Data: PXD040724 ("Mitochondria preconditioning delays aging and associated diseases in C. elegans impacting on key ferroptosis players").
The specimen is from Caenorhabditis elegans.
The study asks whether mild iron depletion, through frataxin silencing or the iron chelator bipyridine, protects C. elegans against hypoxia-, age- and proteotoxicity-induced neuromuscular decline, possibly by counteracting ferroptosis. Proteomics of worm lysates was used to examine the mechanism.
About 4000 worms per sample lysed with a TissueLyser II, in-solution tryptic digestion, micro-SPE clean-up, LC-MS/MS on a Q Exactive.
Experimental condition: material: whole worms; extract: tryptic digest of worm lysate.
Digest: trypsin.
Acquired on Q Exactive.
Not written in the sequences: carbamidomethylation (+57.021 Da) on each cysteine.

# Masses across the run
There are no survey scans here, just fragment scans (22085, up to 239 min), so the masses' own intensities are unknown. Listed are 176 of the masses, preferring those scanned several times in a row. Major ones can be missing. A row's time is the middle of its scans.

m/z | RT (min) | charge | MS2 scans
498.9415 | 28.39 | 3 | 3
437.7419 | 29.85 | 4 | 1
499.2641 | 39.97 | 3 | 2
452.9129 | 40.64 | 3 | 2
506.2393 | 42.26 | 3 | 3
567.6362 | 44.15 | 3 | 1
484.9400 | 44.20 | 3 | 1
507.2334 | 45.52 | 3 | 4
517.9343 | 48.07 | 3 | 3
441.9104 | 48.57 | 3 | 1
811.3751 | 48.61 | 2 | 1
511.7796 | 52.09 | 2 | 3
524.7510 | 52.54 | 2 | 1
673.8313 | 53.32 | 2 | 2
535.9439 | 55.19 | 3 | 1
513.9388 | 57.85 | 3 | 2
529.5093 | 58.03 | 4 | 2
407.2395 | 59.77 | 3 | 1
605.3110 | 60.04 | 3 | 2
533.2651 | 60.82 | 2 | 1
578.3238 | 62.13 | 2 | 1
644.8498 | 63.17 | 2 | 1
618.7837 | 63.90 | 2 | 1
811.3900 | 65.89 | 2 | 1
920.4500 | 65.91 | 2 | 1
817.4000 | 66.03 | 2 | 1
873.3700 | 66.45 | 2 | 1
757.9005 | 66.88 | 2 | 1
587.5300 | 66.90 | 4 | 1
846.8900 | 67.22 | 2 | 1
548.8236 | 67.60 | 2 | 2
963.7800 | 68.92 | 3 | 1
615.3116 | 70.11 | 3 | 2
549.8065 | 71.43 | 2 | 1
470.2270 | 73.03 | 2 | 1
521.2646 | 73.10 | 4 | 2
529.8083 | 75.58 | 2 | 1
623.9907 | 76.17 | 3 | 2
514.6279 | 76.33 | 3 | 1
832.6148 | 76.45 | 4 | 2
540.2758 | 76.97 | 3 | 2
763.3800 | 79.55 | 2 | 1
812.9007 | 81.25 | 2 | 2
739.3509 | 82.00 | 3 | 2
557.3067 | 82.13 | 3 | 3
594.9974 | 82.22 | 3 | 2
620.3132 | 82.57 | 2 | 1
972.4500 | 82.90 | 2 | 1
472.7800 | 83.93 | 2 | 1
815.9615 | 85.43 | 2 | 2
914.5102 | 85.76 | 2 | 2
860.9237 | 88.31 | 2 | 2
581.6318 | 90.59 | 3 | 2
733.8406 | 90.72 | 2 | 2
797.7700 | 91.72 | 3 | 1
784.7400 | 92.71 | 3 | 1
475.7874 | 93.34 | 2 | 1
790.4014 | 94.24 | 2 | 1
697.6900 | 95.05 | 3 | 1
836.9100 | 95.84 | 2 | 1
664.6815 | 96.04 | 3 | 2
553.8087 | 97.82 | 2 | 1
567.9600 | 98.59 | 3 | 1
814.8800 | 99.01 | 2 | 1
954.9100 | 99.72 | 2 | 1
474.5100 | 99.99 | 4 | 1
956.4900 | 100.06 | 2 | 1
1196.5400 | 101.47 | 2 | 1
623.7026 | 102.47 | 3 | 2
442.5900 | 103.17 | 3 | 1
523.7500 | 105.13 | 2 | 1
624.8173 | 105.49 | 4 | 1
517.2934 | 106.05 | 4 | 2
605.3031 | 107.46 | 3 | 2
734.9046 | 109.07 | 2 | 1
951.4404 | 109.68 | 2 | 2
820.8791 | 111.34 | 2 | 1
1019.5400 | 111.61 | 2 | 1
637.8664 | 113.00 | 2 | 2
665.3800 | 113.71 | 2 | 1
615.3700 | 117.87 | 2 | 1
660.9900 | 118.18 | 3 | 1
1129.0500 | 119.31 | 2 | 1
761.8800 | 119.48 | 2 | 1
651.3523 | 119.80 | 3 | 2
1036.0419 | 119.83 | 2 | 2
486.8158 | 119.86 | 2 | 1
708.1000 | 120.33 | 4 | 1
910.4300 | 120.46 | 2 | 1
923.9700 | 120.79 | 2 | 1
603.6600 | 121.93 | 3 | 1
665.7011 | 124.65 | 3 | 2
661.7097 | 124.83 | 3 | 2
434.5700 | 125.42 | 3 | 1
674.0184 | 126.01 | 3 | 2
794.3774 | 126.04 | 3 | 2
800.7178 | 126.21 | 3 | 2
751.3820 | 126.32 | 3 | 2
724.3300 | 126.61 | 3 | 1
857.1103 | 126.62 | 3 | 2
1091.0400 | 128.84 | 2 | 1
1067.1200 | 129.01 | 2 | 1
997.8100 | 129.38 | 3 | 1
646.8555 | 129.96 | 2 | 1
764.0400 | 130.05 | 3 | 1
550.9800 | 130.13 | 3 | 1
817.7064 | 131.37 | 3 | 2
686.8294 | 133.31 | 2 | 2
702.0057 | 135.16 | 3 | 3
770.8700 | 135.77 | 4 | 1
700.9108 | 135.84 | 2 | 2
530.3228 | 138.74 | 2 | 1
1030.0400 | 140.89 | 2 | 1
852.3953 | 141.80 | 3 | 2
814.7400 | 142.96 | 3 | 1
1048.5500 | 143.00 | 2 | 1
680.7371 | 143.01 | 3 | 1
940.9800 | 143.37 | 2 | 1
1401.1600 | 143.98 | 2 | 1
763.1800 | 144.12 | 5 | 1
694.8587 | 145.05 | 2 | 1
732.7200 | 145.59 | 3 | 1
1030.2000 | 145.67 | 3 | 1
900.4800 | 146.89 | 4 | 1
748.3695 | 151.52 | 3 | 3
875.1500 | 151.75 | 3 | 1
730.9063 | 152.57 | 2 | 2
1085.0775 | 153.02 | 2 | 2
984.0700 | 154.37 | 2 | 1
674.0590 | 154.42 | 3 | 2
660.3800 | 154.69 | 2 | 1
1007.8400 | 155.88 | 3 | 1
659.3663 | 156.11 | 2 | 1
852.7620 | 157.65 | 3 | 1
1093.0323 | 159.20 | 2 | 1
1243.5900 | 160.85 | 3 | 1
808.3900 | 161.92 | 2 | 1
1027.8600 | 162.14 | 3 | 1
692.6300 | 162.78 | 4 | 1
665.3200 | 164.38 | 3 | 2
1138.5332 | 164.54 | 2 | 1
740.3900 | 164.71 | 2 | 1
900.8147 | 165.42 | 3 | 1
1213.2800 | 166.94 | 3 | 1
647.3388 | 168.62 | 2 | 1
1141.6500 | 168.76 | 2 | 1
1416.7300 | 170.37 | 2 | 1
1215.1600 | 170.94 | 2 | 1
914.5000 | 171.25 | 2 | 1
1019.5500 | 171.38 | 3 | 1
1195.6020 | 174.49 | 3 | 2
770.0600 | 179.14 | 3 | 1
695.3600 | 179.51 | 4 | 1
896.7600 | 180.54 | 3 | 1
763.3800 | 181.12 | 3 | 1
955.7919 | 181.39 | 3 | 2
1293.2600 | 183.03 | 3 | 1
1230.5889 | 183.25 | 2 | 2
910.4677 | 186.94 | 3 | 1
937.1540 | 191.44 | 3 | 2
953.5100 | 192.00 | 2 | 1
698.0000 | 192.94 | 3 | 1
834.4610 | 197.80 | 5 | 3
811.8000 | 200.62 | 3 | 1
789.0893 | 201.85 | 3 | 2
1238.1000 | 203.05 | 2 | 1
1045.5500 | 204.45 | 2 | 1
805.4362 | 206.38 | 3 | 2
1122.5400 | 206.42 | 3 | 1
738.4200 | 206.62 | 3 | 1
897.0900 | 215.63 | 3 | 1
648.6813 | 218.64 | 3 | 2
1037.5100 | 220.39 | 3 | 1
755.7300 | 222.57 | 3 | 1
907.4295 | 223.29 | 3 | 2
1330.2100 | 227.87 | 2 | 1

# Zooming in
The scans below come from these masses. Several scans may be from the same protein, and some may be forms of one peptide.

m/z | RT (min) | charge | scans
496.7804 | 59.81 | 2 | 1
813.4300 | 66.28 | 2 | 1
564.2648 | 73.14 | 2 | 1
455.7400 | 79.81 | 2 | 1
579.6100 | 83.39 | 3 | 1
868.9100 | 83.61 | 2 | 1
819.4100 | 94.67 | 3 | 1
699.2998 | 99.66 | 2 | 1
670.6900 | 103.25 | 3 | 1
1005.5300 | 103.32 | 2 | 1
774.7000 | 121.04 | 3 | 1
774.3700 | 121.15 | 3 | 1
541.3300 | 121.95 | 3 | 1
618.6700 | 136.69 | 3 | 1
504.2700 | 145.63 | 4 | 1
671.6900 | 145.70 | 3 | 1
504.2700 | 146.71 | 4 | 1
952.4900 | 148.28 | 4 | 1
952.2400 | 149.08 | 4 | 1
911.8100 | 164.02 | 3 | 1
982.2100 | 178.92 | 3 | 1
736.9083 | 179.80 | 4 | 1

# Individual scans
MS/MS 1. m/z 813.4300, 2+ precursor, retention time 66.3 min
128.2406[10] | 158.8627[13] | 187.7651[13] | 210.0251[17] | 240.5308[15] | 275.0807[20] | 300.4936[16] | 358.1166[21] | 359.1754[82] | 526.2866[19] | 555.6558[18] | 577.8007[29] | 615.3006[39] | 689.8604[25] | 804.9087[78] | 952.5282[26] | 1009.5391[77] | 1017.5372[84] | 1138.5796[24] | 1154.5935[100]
Peak assignments:
1017.54 → y9+
1154.59 → y10+
577.80 → y10++
359.18 → b3+
689.86 → y12-NH3++
804.91 → prec-NH3++
Sequences that fit:
1. MVQLHELNTQGISR - low

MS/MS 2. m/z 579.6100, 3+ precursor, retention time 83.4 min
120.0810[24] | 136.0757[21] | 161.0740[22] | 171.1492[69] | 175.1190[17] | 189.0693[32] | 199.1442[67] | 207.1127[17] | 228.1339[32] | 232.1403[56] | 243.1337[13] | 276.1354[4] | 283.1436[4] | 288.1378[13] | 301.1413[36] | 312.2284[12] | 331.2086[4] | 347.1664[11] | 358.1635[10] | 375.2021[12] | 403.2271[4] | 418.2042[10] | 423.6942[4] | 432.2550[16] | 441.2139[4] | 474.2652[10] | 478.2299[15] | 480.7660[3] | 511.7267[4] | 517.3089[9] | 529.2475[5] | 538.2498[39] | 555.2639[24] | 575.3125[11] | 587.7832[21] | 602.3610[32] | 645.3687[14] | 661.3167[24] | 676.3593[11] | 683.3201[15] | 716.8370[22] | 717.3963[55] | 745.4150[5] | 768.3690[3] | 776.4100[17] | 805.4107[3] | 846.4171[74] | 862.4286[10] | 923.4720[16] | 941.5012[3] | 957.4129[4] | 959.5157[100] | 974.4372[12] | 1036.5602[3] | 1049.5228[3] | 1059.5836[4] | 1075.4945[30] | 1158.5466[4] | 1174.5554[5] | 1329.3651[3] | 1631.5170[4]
Peak assignments:
175.12 → y1+
232.14 → y2+
347.17 → y3+
418.20 → y4+
555.26 → y5+
683.32 → y6+
423.69 → y7++
974.44 → y8+
1075.49 → y9+
538.25 → y9++
1174.56 → y10+
587.78 → y10++
661.32 → y11++
189.07 → b2+
288.14 → b3+
957.41 → y8-NH3+
529.25 → y9-H2O++
716.84 → y12-NH3++
161.07 → a2+
375.20 → int(VQF)
120.08 → Imm-F
136.08 → Imm-Y
Sequences that fit:
1. GMVQFVTQYQHADGR - very high
Further peaks fit a co-eluting peptide: VVLEDGLTVGR/2 at m/z 579.33, with b2+ 199.14, b3+ 312.23, y3+ 331.21, y4+ 432.26, y6+ 602.36, y9+ 959.52

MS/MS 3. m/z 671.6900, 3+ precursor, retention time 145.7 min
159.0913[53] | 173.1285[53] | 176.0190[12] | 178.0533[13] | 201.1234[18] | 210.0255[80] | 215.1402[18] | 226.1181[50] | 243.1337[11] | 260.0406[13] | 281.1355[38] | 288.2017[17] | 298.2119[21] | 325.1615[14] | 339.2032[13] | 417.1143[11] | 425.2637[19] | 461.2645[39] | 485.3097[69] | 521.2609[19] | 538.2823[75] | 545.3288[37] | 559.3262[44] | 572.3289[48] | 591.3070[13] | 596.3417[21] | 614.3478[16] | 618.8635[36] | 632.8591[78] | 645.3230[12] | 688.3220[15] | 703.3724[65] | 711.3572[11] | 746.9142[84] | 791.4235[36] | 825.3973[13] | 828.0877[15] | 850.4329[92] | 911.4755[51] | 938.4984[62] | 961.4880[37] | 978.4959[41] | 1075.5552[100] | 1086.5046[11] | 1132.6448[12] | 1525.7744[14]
Peak assignments:
288.20 → y2+
425.26 → y3+
572.33 → y4+
703.37 → y5+
850.43 → y6+
978.50 → y7+
1075.56 → y8+
538.28 → y8++
201.12 → b2+
591.31 → b5+
791.42 → b7+
938.50 → b8+
961.49 → y7-NH3+
173.13 → a2+
226.12 → int(PQ)
Sequences that fit:
1. LSDKFSLFPQFMFHLR - high

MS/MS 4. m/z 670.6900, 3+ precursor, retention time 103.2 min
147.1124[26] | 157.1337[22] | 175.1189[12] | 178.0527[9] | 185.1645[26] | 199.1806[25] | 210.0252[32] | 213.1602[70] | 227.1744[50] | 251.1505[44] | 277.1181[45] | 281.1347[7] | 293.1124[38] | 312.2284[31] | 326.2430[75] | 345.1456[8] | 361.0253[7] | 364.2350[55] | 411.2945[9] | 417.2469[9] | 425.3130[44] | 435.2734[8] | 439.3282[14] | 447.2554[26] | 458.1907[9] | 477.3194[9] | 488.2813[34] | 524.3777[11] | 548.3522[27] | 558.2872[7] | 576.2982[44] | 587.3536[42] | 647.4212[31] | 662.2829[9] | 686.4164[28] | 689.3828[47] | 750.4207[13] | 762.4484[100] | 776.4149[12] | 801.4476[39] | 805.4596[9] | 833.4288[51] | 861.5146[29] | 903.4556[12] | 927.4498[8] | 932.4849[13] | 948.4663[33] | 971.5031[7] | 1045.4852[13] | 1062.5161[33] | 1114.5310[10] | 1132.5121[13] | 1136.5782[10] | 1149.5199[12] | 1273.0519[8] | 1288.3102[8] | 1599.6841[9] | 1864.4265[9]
Peak assignments:
147.11 → y1+
447.26 → y4+
576.30 → y5+
689.38 → y6+
776.41 → y7+
833.43 → y8+
948.47 → y9+
1062.52 → y10+
1149.52 → y11+
251.15 → b2+
364.24 → b3+
477.32 → b4+
548.35 → b5+
647.42 → b6+
762.45 → b7+
861.51 → b8+
932.48 → b18++
558.29 → y5-H2O+
1045.49 → y10-NH3+
1132.51 → y11-NH3+
199.18 → int(LI-CO)
227.17 → int(LI)
435.27 → int(HLIA)
Sequences that fit:
1. LHLIAVDVSNDGSLENSVK - very high
Further peaks fit a co-eluting peptide: TCHKFPTGFMDVVAIER/3 at m/z 670.00, with y1+ 175.12, y3+ 417.25, y4+ 488.28, y5+ 587.35, y6+ 686.42, y7+ 801.45, y10+ 1136.58

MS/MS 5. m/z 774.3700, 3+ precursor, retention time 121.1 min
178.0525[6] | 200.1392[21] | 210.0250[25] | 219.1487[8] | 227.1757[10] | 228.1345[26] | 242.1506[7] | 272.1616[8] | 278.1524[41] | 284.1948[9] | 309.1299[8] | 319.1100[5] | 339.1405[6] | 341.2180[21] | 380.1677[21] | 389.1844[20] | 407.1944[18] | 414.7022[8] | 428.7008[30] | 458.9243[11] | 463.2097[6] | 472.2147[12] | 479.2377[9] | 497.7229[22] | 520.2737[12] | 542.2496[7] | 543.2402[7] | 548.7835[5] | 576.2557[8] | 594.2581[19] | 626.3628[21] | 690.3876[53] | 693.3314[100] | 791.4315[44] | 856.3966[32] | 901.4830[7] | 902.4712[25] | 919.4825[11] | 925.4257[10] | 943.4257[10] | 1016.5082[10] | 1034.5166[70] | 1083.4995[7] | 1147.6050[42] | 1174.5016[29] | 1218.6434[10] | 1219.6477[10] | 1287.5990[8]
Peak assignments:
278.15 → y2+
407.19 → y3+
520.27 → y4+
690.39 → y6+
791.43 → y7+
919.48 → y8+
1034.52 → y9+
1147.61 → y10+
1218.64 → y11+
309.13 → b3+
380.17 → b4+
479.24 → b5+
594.26 → b6+
693.33 → b7+
856.40 → b8+
428.70 → b8++
943.43 → b9+
472.21 → b9++
1174.50 → b11+
1287.60 → b12+
389.18 → y3-H2O+
901.48 → y8-H2O+
902.47 → y8-NH3+
1016.51 → y9-H2O+
576.26 → b6-H2O+
925.43 → b9-H2O+
463.21 → b9-H2O++
227.18 → int(LL)
272.16 → int(TGL)
284.19 → int(GLL)
1219.65 → y11+ M+1
Sequences that fit:
1. NGHAVDVYSCALDQTGLLEMK - very high

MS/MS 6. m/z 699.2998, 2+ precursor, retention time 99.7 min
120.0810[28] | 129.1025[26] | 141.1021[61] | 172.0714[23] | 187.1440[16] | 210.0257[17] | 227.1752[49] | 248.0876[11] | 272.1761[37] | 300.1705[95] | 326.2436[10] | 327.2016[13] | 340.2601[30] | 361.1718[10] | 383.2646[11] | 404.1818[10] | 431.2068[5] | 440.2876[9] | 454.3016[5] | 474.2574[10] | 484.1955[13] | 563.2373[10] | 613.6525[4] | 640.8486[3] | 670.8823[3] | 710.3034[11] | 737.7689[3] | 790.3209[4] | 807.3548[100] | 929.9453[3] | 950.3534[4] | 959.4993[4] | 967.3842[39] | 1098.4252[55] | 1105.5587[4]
Peak assignments:
563.24 → y4+
710.30 → y5+
807.35 → y6+
404.18 → y6++
967.38 → y7+
484.20 → y7++
1098.43 → y8+
300.17 → b2+
431.21 → b3+
790.32 → y6-NH3+
950.35 → y7-NH3+
272.18 → a2+
120.08 → Imm-F
Sequences that fit:
1. IWMCPFCNNR - very high

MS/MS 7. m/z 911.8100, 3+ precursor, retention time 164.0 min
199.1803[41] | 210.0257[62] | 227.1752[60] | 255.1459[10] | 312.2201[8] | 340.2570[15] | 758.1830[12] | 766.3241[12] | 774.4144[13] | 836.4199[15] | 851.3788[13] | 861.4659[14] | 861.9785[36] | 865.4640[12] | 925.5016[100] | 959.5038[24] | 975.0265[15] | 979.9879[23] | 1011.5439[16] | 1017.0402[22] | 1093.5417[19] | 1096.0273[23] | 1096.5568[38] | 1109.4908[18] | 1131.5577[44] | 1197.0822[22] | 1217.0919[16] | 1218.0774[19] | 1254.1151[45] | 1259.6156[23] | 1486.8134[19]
Peak assignments:
774.41 → y6+
959.50 → y8+
1096.56 → y9+
1259.62 → y10+
861.47 → y14++
1131.56 → y18++
1197.08 → y19++
227.18 → b2+
340.26 → b3+
979.99 → b16++
199.18 → a2+
Sequences that fit:
1. ILLMDDYFHVLIYHGQTIAQWR via the M+1 peak - high

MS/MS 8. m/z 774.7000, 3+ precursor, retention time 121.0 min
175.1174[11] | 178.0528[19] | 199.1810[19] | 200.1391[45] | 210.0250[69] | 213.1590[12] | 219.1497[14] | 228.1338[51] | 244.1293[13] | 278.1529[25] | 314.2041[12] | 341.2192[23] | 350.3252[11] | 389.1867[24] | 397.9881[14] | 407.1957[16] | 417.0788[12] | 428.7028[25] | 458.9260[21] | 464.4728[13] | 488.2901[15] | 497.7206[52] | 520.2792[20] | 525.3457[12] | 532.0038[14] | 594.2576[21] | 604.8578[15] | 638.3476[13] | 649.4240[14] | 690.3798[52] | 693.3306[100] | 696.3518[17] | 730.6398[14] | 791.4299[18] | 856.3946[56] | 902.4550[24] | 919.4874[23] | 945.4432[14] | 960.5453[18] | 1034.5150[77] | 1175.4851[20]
Peak assignments:
278.15 → y2+
407.20 → y3+
520.28 → y4+
690.38 → y6+
791.43 → y7+
919.49 → y8+
1034.52 → y9+
594.26 → b6+
693.33 → b7+
856.39 → b8+
428.70 → b8++
389.19 → y3-H2O+
902.46 → y8-NH3+
Sequences that fit:
1. NGHAVDVYSCALDQTGLLEMK via the M+1 peak - very high

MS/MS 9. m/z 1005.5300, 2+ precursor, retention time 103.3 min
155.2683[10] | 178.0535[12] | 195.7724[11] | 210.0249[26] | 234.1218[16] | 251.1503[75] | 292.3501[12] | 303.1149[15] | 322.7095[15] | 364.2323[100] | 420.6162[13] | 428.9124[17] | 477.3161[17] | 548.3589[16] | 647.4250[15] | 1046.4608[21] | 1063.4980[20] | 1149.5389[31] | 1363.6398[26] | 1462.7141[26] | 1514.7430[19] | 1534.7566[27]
The same neutral mass as scan 4, at another charge and at about the same time. Shared peaks include that scan's b2+, b3+, b4+, b5+, b6+ and y11+.
Peak assignments:
1149.54 → y11+
1363.64 → y13+
1462.71 → y14+
251.15 → b2+
364.23 → b3+
477.32 → b4+
548.36 → b5+
647.43 → b6+
Sequences that fit:
1. LHLIAVDVSNDGSLENSVK - high

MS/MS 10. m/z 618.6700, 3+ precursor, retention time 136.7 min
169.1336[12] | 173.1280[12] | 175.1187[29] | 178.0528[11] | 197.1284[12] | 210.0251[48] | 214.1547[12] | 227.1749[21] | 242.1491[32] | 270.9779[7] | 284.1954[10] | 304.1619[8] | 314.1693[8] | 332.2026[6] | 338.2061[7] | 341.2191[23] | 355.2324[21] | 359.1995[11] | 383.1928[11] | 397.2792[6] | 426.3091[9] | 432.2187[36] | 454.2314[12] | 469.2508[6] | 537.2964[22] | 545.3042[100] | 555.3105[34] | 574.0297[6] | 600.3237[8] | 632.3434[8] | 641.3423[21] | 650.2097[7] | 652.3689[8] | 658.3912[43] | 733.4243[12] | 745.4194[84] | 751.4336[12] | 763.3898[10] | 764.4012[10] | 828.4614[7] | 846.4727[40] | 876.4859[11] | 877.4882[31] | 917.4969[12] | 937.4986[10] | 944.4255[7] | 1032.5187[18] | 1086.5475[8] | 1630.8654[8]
Peak assignments:
175.12 → y1+
304.16 → y2+
432.22 → y3+
545.30 → y4+
658.39 → y5+
745.42 → y6+
846.47 → y7+
917.50 → y8+
1032.52 → y9+
242.15 → b2+
355.23 → b3+
555.31 → b5+
652.37 → b6+
751.43 → b7+
937.50 → b9+
828.46 → y7-H2O+
1086.55 → y10-NH3+
641.34 → y12-H2O++
338.21 → b3-NH3+
537.30 → b5-H2O+
733.42 → b7-H2O+
214.15 → a2+
169.13 → int(PV-CO)
197.13 → int(PV)
227.17 → int(LL)
314.17 → int(LEA)
383.19 → int(PVAD)
454.23 → int(PVADA)
Sequences that fit:
1. QLLEAPVADATSILQER - very high

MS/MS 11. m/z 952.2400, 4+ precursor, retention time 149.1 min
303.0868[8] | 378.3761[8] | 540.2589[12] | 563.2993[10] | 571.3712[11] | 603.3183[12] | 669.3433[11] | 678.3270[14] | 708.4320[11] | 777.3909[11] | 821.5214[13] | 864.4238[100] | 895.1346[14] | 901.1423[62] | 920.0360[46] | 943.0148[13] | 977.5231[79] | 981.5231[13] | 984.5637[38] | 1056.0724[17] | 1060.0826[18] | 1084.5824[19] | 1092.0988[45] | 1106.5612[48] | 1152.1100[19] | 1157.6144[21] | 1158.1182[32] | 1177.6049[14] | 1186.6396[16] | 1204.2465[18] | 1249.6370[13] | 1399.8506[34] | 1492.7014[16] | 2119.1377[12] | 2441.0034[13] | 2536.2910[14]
Peak assignments:
563.30 → y5+
678.33 → y6+
777.39 → y7+
864.42 → y8+
977.52 → y9+
1106.56 → y10+
1177.60 → y11+
1492.70 → y15+
708.43 → b6+
821.52 → b7+
1399.85 → b12+
920.04 → b16++
1092.10 → b19++
1157.61 → b20++
981.52 → b27+++
1249.64 → b23-NH3++
1158.12 → b20++ M+1
Sequences that fit:
1. RLEIPVLITNIHPGWVQTDMGGSNAEISVDESVTK - high

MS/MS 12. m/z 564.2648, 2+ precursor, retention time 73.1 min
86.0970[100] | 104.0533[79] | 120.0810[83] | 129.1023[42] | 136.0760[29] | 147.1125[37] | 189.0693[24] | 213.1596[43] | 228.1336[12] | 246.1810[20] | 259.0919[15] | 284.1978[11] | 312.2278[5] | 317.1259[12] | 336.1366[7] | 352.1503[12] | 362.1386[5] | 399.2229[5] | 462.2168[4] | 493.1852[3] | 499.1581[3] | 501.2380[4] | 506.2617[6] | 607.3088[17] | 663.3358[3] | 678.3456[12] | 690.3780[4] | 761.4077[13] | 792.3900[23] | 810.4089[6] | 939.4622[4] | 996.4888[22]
Peak assignments:
147.11 → y1+
246.18 → y2+
506.26 → y4+
607.31 → y5+
678.35 → y6+
792.39 → y7+
939.46 → y8+
996.49 → y9+
189.07 → b2+
336.14 → b3+
129.10 → y1-H2O+
362.14 → int(TME)
104.05 → Imm-M
120.08 → Imm-F
Sequences that fit:
1. MGFNATMEVK - very high

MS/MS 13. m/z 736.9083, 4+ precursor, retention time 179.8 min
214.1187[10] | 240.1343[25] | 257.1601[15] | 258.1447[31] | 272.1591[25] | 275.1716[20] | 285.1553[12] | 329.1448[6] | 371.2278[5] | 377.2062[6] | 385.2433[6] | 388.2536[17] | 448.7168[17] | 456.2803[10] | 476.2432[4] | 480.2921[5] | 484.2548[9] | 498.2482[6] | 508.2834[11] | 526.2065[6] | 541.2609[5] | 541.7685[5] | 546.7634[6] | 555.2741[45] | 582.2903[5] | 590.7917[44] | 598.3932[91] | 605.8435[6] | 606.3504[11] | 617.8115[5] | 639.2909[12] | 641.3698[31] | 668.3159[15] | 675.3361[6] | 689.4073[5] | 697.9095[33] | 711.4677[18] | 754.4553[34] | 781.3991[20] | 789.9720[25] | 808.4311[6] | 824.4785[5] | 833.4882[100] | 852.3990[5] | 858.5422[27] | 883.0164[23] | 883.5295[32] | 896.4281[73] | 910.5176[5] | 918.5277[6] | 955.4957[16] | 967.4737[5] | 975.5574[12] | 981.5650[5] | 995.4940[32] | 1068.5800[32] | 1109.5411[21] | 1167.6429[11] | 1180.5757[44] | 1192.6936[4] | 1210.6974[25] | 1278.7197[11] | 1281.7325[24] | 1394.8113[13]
Peak assignments:
275.17 → y2+
388.25 → y3+
598.39 → y5+
711.47 → y6+
858.54 → y7+
1210.70 → y10+
605.84 → y10++
1281.73 → y11+
641.37 → y11++
1394.81 → y12+
697.91 → y12++
754.46 → y13++
789.97 → y14++
833.49 → y15++
883.02 → y16++
918.53 → y17++
975.56 → y18++
258.14 → b3+
371.23 → b4+
508.28 → b5+
668.32 → b6+
781.40 → b7+
896.43 → b8+
448.72 → b8++
995.49 → b9+
498.25 → b9++
1109.54 → b10+
555.27 → b10++
1180.58 → b11+
590.79 → b11++
257.16 → y2-H2O+
1192.69 → y10-H2O+
689.41 → y12-NH3++
824.48 → y15-H2O++
240.13 → b3-H2O+
546.76 → b10-NH3++
675.34 → b13-NH3++
480.29 → a5+
214.12 → int(VN)
272.16 → int(SAL)
285.16 → int(VNA)
329.14 → int(DVN)
385.24 → int(SALL)
526.21 → int(HCID)
Sequences that fit:
1. ASVLHCIDVNAVSALLASQHFLPLLQK - very high

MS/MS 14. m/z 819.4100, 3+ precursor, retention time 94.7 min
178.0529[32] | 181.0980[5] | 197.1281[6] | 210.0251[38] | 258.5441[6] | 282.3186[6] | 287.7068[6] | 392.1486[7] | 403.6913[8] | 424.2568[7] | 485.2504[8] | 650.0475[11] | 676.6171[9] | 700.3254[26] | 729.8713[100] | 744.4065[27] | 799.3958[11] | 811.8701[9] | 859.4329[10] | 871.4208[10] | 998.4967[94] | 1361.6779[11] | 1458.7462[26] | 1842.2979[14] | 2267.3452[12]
Peak assignments:
744.41 → y6+
859.43 → y7+
1361.68 → y11+
1458.75 → y12+
729.87 → y12++
700.33 → b6+
799.40 → b7+
998.50 → b9+
197.13 → int(PV)
Sequences that fit:
1. ERPSTEVAQPPLEYDPVLCQK - high

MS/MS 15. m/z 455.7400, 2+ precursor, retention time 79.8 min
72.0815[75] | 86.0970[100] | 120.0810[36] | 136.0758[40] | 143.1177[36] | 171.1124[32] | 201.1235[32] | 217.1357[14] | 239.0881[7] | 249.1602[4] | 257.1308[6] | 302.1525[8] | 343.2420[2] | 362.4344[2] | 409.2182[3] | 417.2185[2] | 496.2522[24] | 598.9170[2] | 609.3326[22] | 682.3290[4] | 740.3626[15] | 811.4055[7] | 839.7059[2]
Peak assignments:
409.22 → y3+
496.25 → y4+
609.33 → y5+
811.41 → y7+
171.11 → b2+
302.15 → b3+
143.12 → a2+
201.12 → int(LS)
72.08 → Imm-V
86.10 → Imm-L/I
120.08 → Imm-F
Sequences that fit:
1. VAMLSFSR - high

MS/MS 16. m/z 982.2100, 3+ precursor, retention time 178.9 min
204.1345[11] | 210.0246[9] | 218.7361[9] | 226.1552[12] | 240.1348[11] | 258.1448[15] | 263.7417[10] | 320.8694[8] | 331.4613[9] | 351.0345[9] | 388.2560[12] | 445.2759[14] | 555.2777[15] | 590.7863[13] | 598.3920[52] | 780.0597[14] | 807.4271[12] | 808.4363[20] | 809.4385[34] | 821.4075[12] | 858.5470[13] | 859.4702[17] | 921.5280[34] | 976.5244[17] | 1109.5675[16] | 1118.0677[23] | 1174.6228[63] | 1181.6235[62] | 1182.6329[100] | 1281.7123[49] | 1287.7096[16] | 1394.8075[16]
The same neutral mass as scan 13, at another charge. Shared peaks include that scan's b3+, b10++, b11++, y3+, y5+, y7+, y11+ and y12+.
Peak assignments:
388.26 → y3+
598.39 → y5+
858.55 → y7+
1281.71 → y11+
1394.81 → y12+
1287.71 → y23++
258.14 → b3+
555.28 → b10++
590.79 → b11++
240.13 → b3-H2O+
976.52 → prec-NH3+++
Sequences that fit:
1. ASVLHCIDVNAVSALLASQHFLPLLQK - high

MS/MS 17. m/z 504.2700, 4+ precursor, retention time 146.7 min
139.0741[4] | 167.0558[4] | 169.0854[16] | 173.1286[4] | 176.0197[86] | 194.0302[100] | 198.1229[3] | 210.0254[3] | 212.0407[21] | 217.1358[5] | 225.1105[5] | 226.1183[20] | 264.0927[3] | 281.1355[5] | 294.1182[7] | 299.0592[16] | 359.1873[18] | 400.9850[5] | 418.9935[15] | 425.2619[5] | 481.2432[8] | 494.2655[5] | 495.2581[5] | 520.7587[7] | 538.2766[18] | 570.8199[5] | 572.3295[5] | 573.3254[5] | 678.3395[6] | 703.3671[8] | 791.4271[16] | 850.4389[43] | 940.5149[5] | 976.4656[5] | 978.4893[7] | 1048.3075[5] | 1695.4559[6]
Peak assignments:
425.26 → y3+
572.33 → y4+
703.37 → y5+
850.44 → y6+
978.49 → y7+
538.28 → y8++
359.19 → y8+++
678.34 → b6+
791.43 → b7+
481.24 → y7-NH3++
173.13 → a2+
495.26 → int(FSLF)
Sequences that fit:
1. LSDKFSLFPQFMFHLR via the M+1 peak - very high

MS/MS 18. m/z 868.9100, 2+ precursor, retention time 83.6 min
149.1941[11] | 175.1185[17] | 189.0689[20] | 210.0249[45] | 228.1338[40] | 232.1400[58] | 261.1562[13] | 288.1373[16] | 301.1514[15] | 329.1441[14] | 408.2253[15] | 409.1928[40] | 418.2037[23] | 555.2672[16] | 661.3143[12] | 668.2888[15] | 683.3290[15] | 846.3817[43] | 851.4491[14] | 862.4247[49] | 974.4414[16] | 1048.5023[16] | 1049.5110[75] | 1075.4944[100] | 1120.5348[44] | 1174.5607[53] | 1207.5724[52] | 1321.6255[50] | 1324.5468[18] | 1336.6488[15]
Same neutral mass as scan 2, in a different charge state and at about the same time. The peaks in common include that scan's y1+, y2+, y4+, y5+, y8+, y9+, y10+ and y11++.
Peak assignments:
175.12 → y1+
232.14 → y2+
418.20 → y4+
555.27 → y5+
846.38 → y7+
974.44 → y8+
1075.49 → y9+
1174.56 → y10+
1321.63 → y11+
661.31 → y11++
189.07 → b2+
288.14 → b3+
228.13 → int(VQ)
Sequences that fit:
1. GMVQFVTQYQHADGR - very high

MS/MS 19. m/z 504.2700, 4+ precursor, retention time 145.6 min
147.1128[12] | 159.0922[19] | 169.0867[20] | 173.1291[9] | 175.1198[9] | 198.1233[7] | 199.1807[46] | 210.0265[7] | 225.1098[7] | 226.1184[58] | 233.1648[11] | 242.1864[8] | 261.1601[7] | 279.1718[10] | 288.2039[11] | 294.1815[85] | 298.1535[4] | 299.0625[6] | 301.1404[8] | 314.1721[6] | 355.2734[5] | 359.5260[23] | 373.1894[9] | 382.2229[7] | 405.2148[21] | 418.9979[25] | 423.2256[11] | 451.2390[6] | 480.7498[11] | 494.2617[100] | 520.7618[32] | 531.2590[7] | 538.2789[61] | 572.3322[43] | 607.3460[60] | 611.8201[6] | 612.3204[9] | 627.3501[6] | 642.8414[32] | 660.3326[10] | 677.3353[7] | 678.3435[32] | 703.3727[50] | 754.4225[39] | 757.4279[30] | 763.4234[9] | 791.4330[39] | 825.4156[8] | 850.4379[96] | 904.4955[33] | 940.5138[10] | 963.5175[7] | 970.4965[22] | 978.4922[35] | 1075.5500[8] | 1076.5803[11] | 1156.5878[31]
Peak assignments:
175.12 → y1+
288.20 → y2+
572.33 → y4+
703.37 → y5+
850.44 → y6+
978.49 → y7+
1075.55 → y8+
538.28 → y8++
611.82 → y9++
678.34 → b6+
791.43 → b7+
660.33 → b6-H2O+
173.13 → a2+
373.19 → int(FPQ)
612.32 → y9++ M+1
Sequences that fit:
1. LSDKFSLFPQFMFHLR via the M+1 peak - very high

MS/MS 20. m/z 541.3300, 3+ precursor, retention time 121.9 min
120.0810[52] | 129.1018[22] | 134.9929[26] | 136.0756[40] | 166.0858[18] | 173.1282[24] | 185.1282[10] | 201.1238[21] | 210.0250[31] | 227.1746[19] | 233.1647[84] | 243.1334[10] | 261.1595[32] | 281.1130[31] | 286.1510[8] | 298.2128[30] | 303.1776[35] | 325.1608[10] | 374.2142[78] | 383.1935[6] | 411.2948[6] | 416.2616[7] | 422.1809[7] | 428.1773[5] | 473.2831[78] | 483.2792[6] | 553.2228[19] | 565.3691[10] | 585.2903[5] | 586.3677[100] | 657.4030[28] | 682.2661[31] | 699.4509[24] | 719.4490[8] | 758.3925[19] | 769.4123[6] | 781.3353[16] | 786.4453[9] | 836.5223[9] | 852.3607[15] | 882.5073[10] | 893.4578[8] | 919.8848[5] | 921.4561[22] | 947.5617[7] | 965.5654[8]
Peak assignments:
303.18 → y3+
374.21 → y4+
473.28 → y5+
586.37 → y6+
657.40 → y7+
786.45 → y8+
243.13 → b2+
836.52 → b8+
965.57 → b9+
286.15 → y3-NH3+
769.41 → y8-NH3+
565.37 → b5-H2O+
719.45 → b7-H2O+
947.56 → b9-H2O+
383.19 → int(PGVE)
Sequences that fit:
1. ELLKVPGVEALVAGAR - high

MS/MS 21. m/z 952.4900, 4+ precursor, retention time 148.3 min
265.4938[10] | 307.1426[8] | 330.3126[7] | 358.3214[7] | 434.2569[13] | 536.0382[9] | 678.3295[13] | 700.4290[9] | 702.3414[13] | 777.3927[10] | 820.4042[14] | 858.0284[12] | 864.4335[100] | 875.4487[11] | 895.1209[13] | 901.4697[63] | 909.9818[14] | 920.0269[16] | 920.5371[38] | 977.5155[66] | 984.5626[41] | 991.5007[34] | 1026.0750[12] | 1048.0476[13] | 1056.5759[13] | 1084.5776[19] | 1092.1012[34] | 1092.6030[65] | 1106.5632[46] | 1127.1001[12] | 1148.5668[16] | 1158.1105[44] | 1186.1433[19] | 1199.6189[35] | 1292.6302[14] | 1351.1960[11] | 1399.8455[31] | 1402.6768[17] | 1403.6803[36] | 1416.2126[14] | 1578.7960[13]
Peak assignments:
434.26 → y4+
678.33 → y6+
777.39 → y7+
864.43 → y8+
977.52 → y9+
1106.56 → y10+
1399.85 → b12+
700.43 → b12++
920.03 → b16++
984.56 → b17++
1092.60 → b19++
1158.11 → b20++
1351.20 → b25++
1026.08 → b18-H2O++
Sequences that fit:
1. RLEIPVLITNIHPGWVQ[+0.9840]TDMGGSNAEISVDESVTK - very low
2. RLEIPVLITNIHPGWVQTDMGGSN[+0.9840]AEISVDESVTK - very low
3. RLEIPVLITNIHPGWVQTDMGGSNAEISVDESVTK via the M+1 peak - very low

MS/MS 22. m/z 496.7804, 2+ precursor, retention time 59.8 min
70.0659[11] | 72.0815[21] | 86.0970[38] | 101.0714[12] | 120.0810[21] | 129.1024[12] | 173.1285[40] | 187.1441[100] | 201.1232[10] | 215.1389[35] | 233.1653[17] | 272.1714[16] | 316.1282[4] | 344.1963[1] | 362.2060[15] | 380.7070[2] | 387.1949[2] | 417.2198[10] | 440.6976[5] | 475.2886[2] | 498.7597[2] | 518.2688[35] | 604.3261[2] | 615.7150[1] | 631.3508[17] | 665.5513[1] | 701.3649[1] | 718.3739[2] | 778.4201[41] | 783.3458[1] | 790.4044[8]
Peak assignments:
417.22 → y4+
518.27 → y5+
631.35 → y6+
778.42 → y7+
215.14 → b2+
362.21 → b3+
475.29 → b4+
380.71 → y7-H2O++
344.20 → b3-H2O+
187.14 → a2+
86.10 → Imm-L/I
120.08 → Imm-F
Sequences that fit:
1. TIFITGANR - very high

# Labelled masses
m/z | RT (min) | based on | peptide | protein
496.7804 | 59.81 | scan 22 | TIFITGANR | dhs-12
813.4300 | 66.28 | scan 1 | MVQLHELNTQGISR (uncertain) | sec-23, if the peptide is right
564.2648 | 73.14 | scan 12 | MGFNATMEVK | sec-23
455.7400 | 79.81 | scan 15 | VAMLSFSR | dhs-12
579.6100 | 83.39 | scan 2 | GMVQFVTQYQHADGR | sec-23
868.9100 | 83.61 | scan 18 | GMVQFVTQYQHADGR | sec-23
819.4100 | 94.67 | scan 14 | ERPSTEVAQPPLEYDPVLCQK | sec-23
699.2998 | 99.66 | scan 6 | IWMCPFCNNR | sec-23
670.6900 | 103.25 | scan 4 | LHLIAVDVSNDGSLENSVK | dhs-12
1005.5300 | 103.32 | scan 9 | LHLIAVDVSNDGSLENSVK | dhs-12
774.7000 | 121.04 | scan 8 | NGHAVDVYSCALDQTGLLEMK via the M+1 peak | sec-23
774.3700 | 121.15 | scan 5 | NGHAVDVYSCALDQTGLLEMK | sec-23
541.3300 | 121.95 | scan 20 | ELLKVPGVEALVAGAR | dhs-12
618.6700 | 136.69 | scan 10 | QLLEAPVADATSILQER | sec-23
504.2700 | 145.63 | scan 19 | LSDKFSLFPQFMFHLR via the M+1 peak | sec-23
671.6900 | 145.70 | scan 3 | LSDKFSLFPQFMFHLR | sec-23
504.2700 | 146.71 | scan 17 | LSDKFSLFPQFMFHLR via the M+1 peak | sec-23
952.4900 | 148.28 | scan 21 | RLEIPVLITNIHPGWVQ[+0.9840]TDMGGSNAEISVDESVTK (only a guess) | dhs-12, if the peptide is right
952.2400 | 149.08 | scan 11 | RLEIPVLITNIHPGWVQTDMGGSNAEISVDESVTK | dhs-12
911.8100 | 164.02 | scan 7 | ILLMDDYFHVLIYHGQTIAQWR via the M+1 peak | sec-23
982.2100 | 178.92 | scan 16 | ASVLHCIDVNAVSALLASQHFLPLLQK | dhs-12
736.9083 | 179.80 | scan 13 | ASVLHCIDVNAVSALLASQHFLPLLQK | dhs-12

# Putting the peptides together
- Scans 2, 3, 5, 6, 7, 8, 10, 12, 14, 17, 18 and 19: 8 peptides of Protein transport protein SEC23 (sec-23, Q9U2Z1). These scans cover residues 47-67, 86-95, 398-418, 457-466, 534-548, 628-643, 705-726 and 741-757 of its 821 residues. Scan 1 may belong here too.
- Scans 4, 9, 11, 13, 15, 16, 20 and 22: 6 peptides of NAD(P)-binding protein (dhs-12, G5EG13). These scans cover residues 5-13, 22-37, 55-73, 106-132, 180-187 and 195-229 of its 255 residues. Scan 21 may belong here too.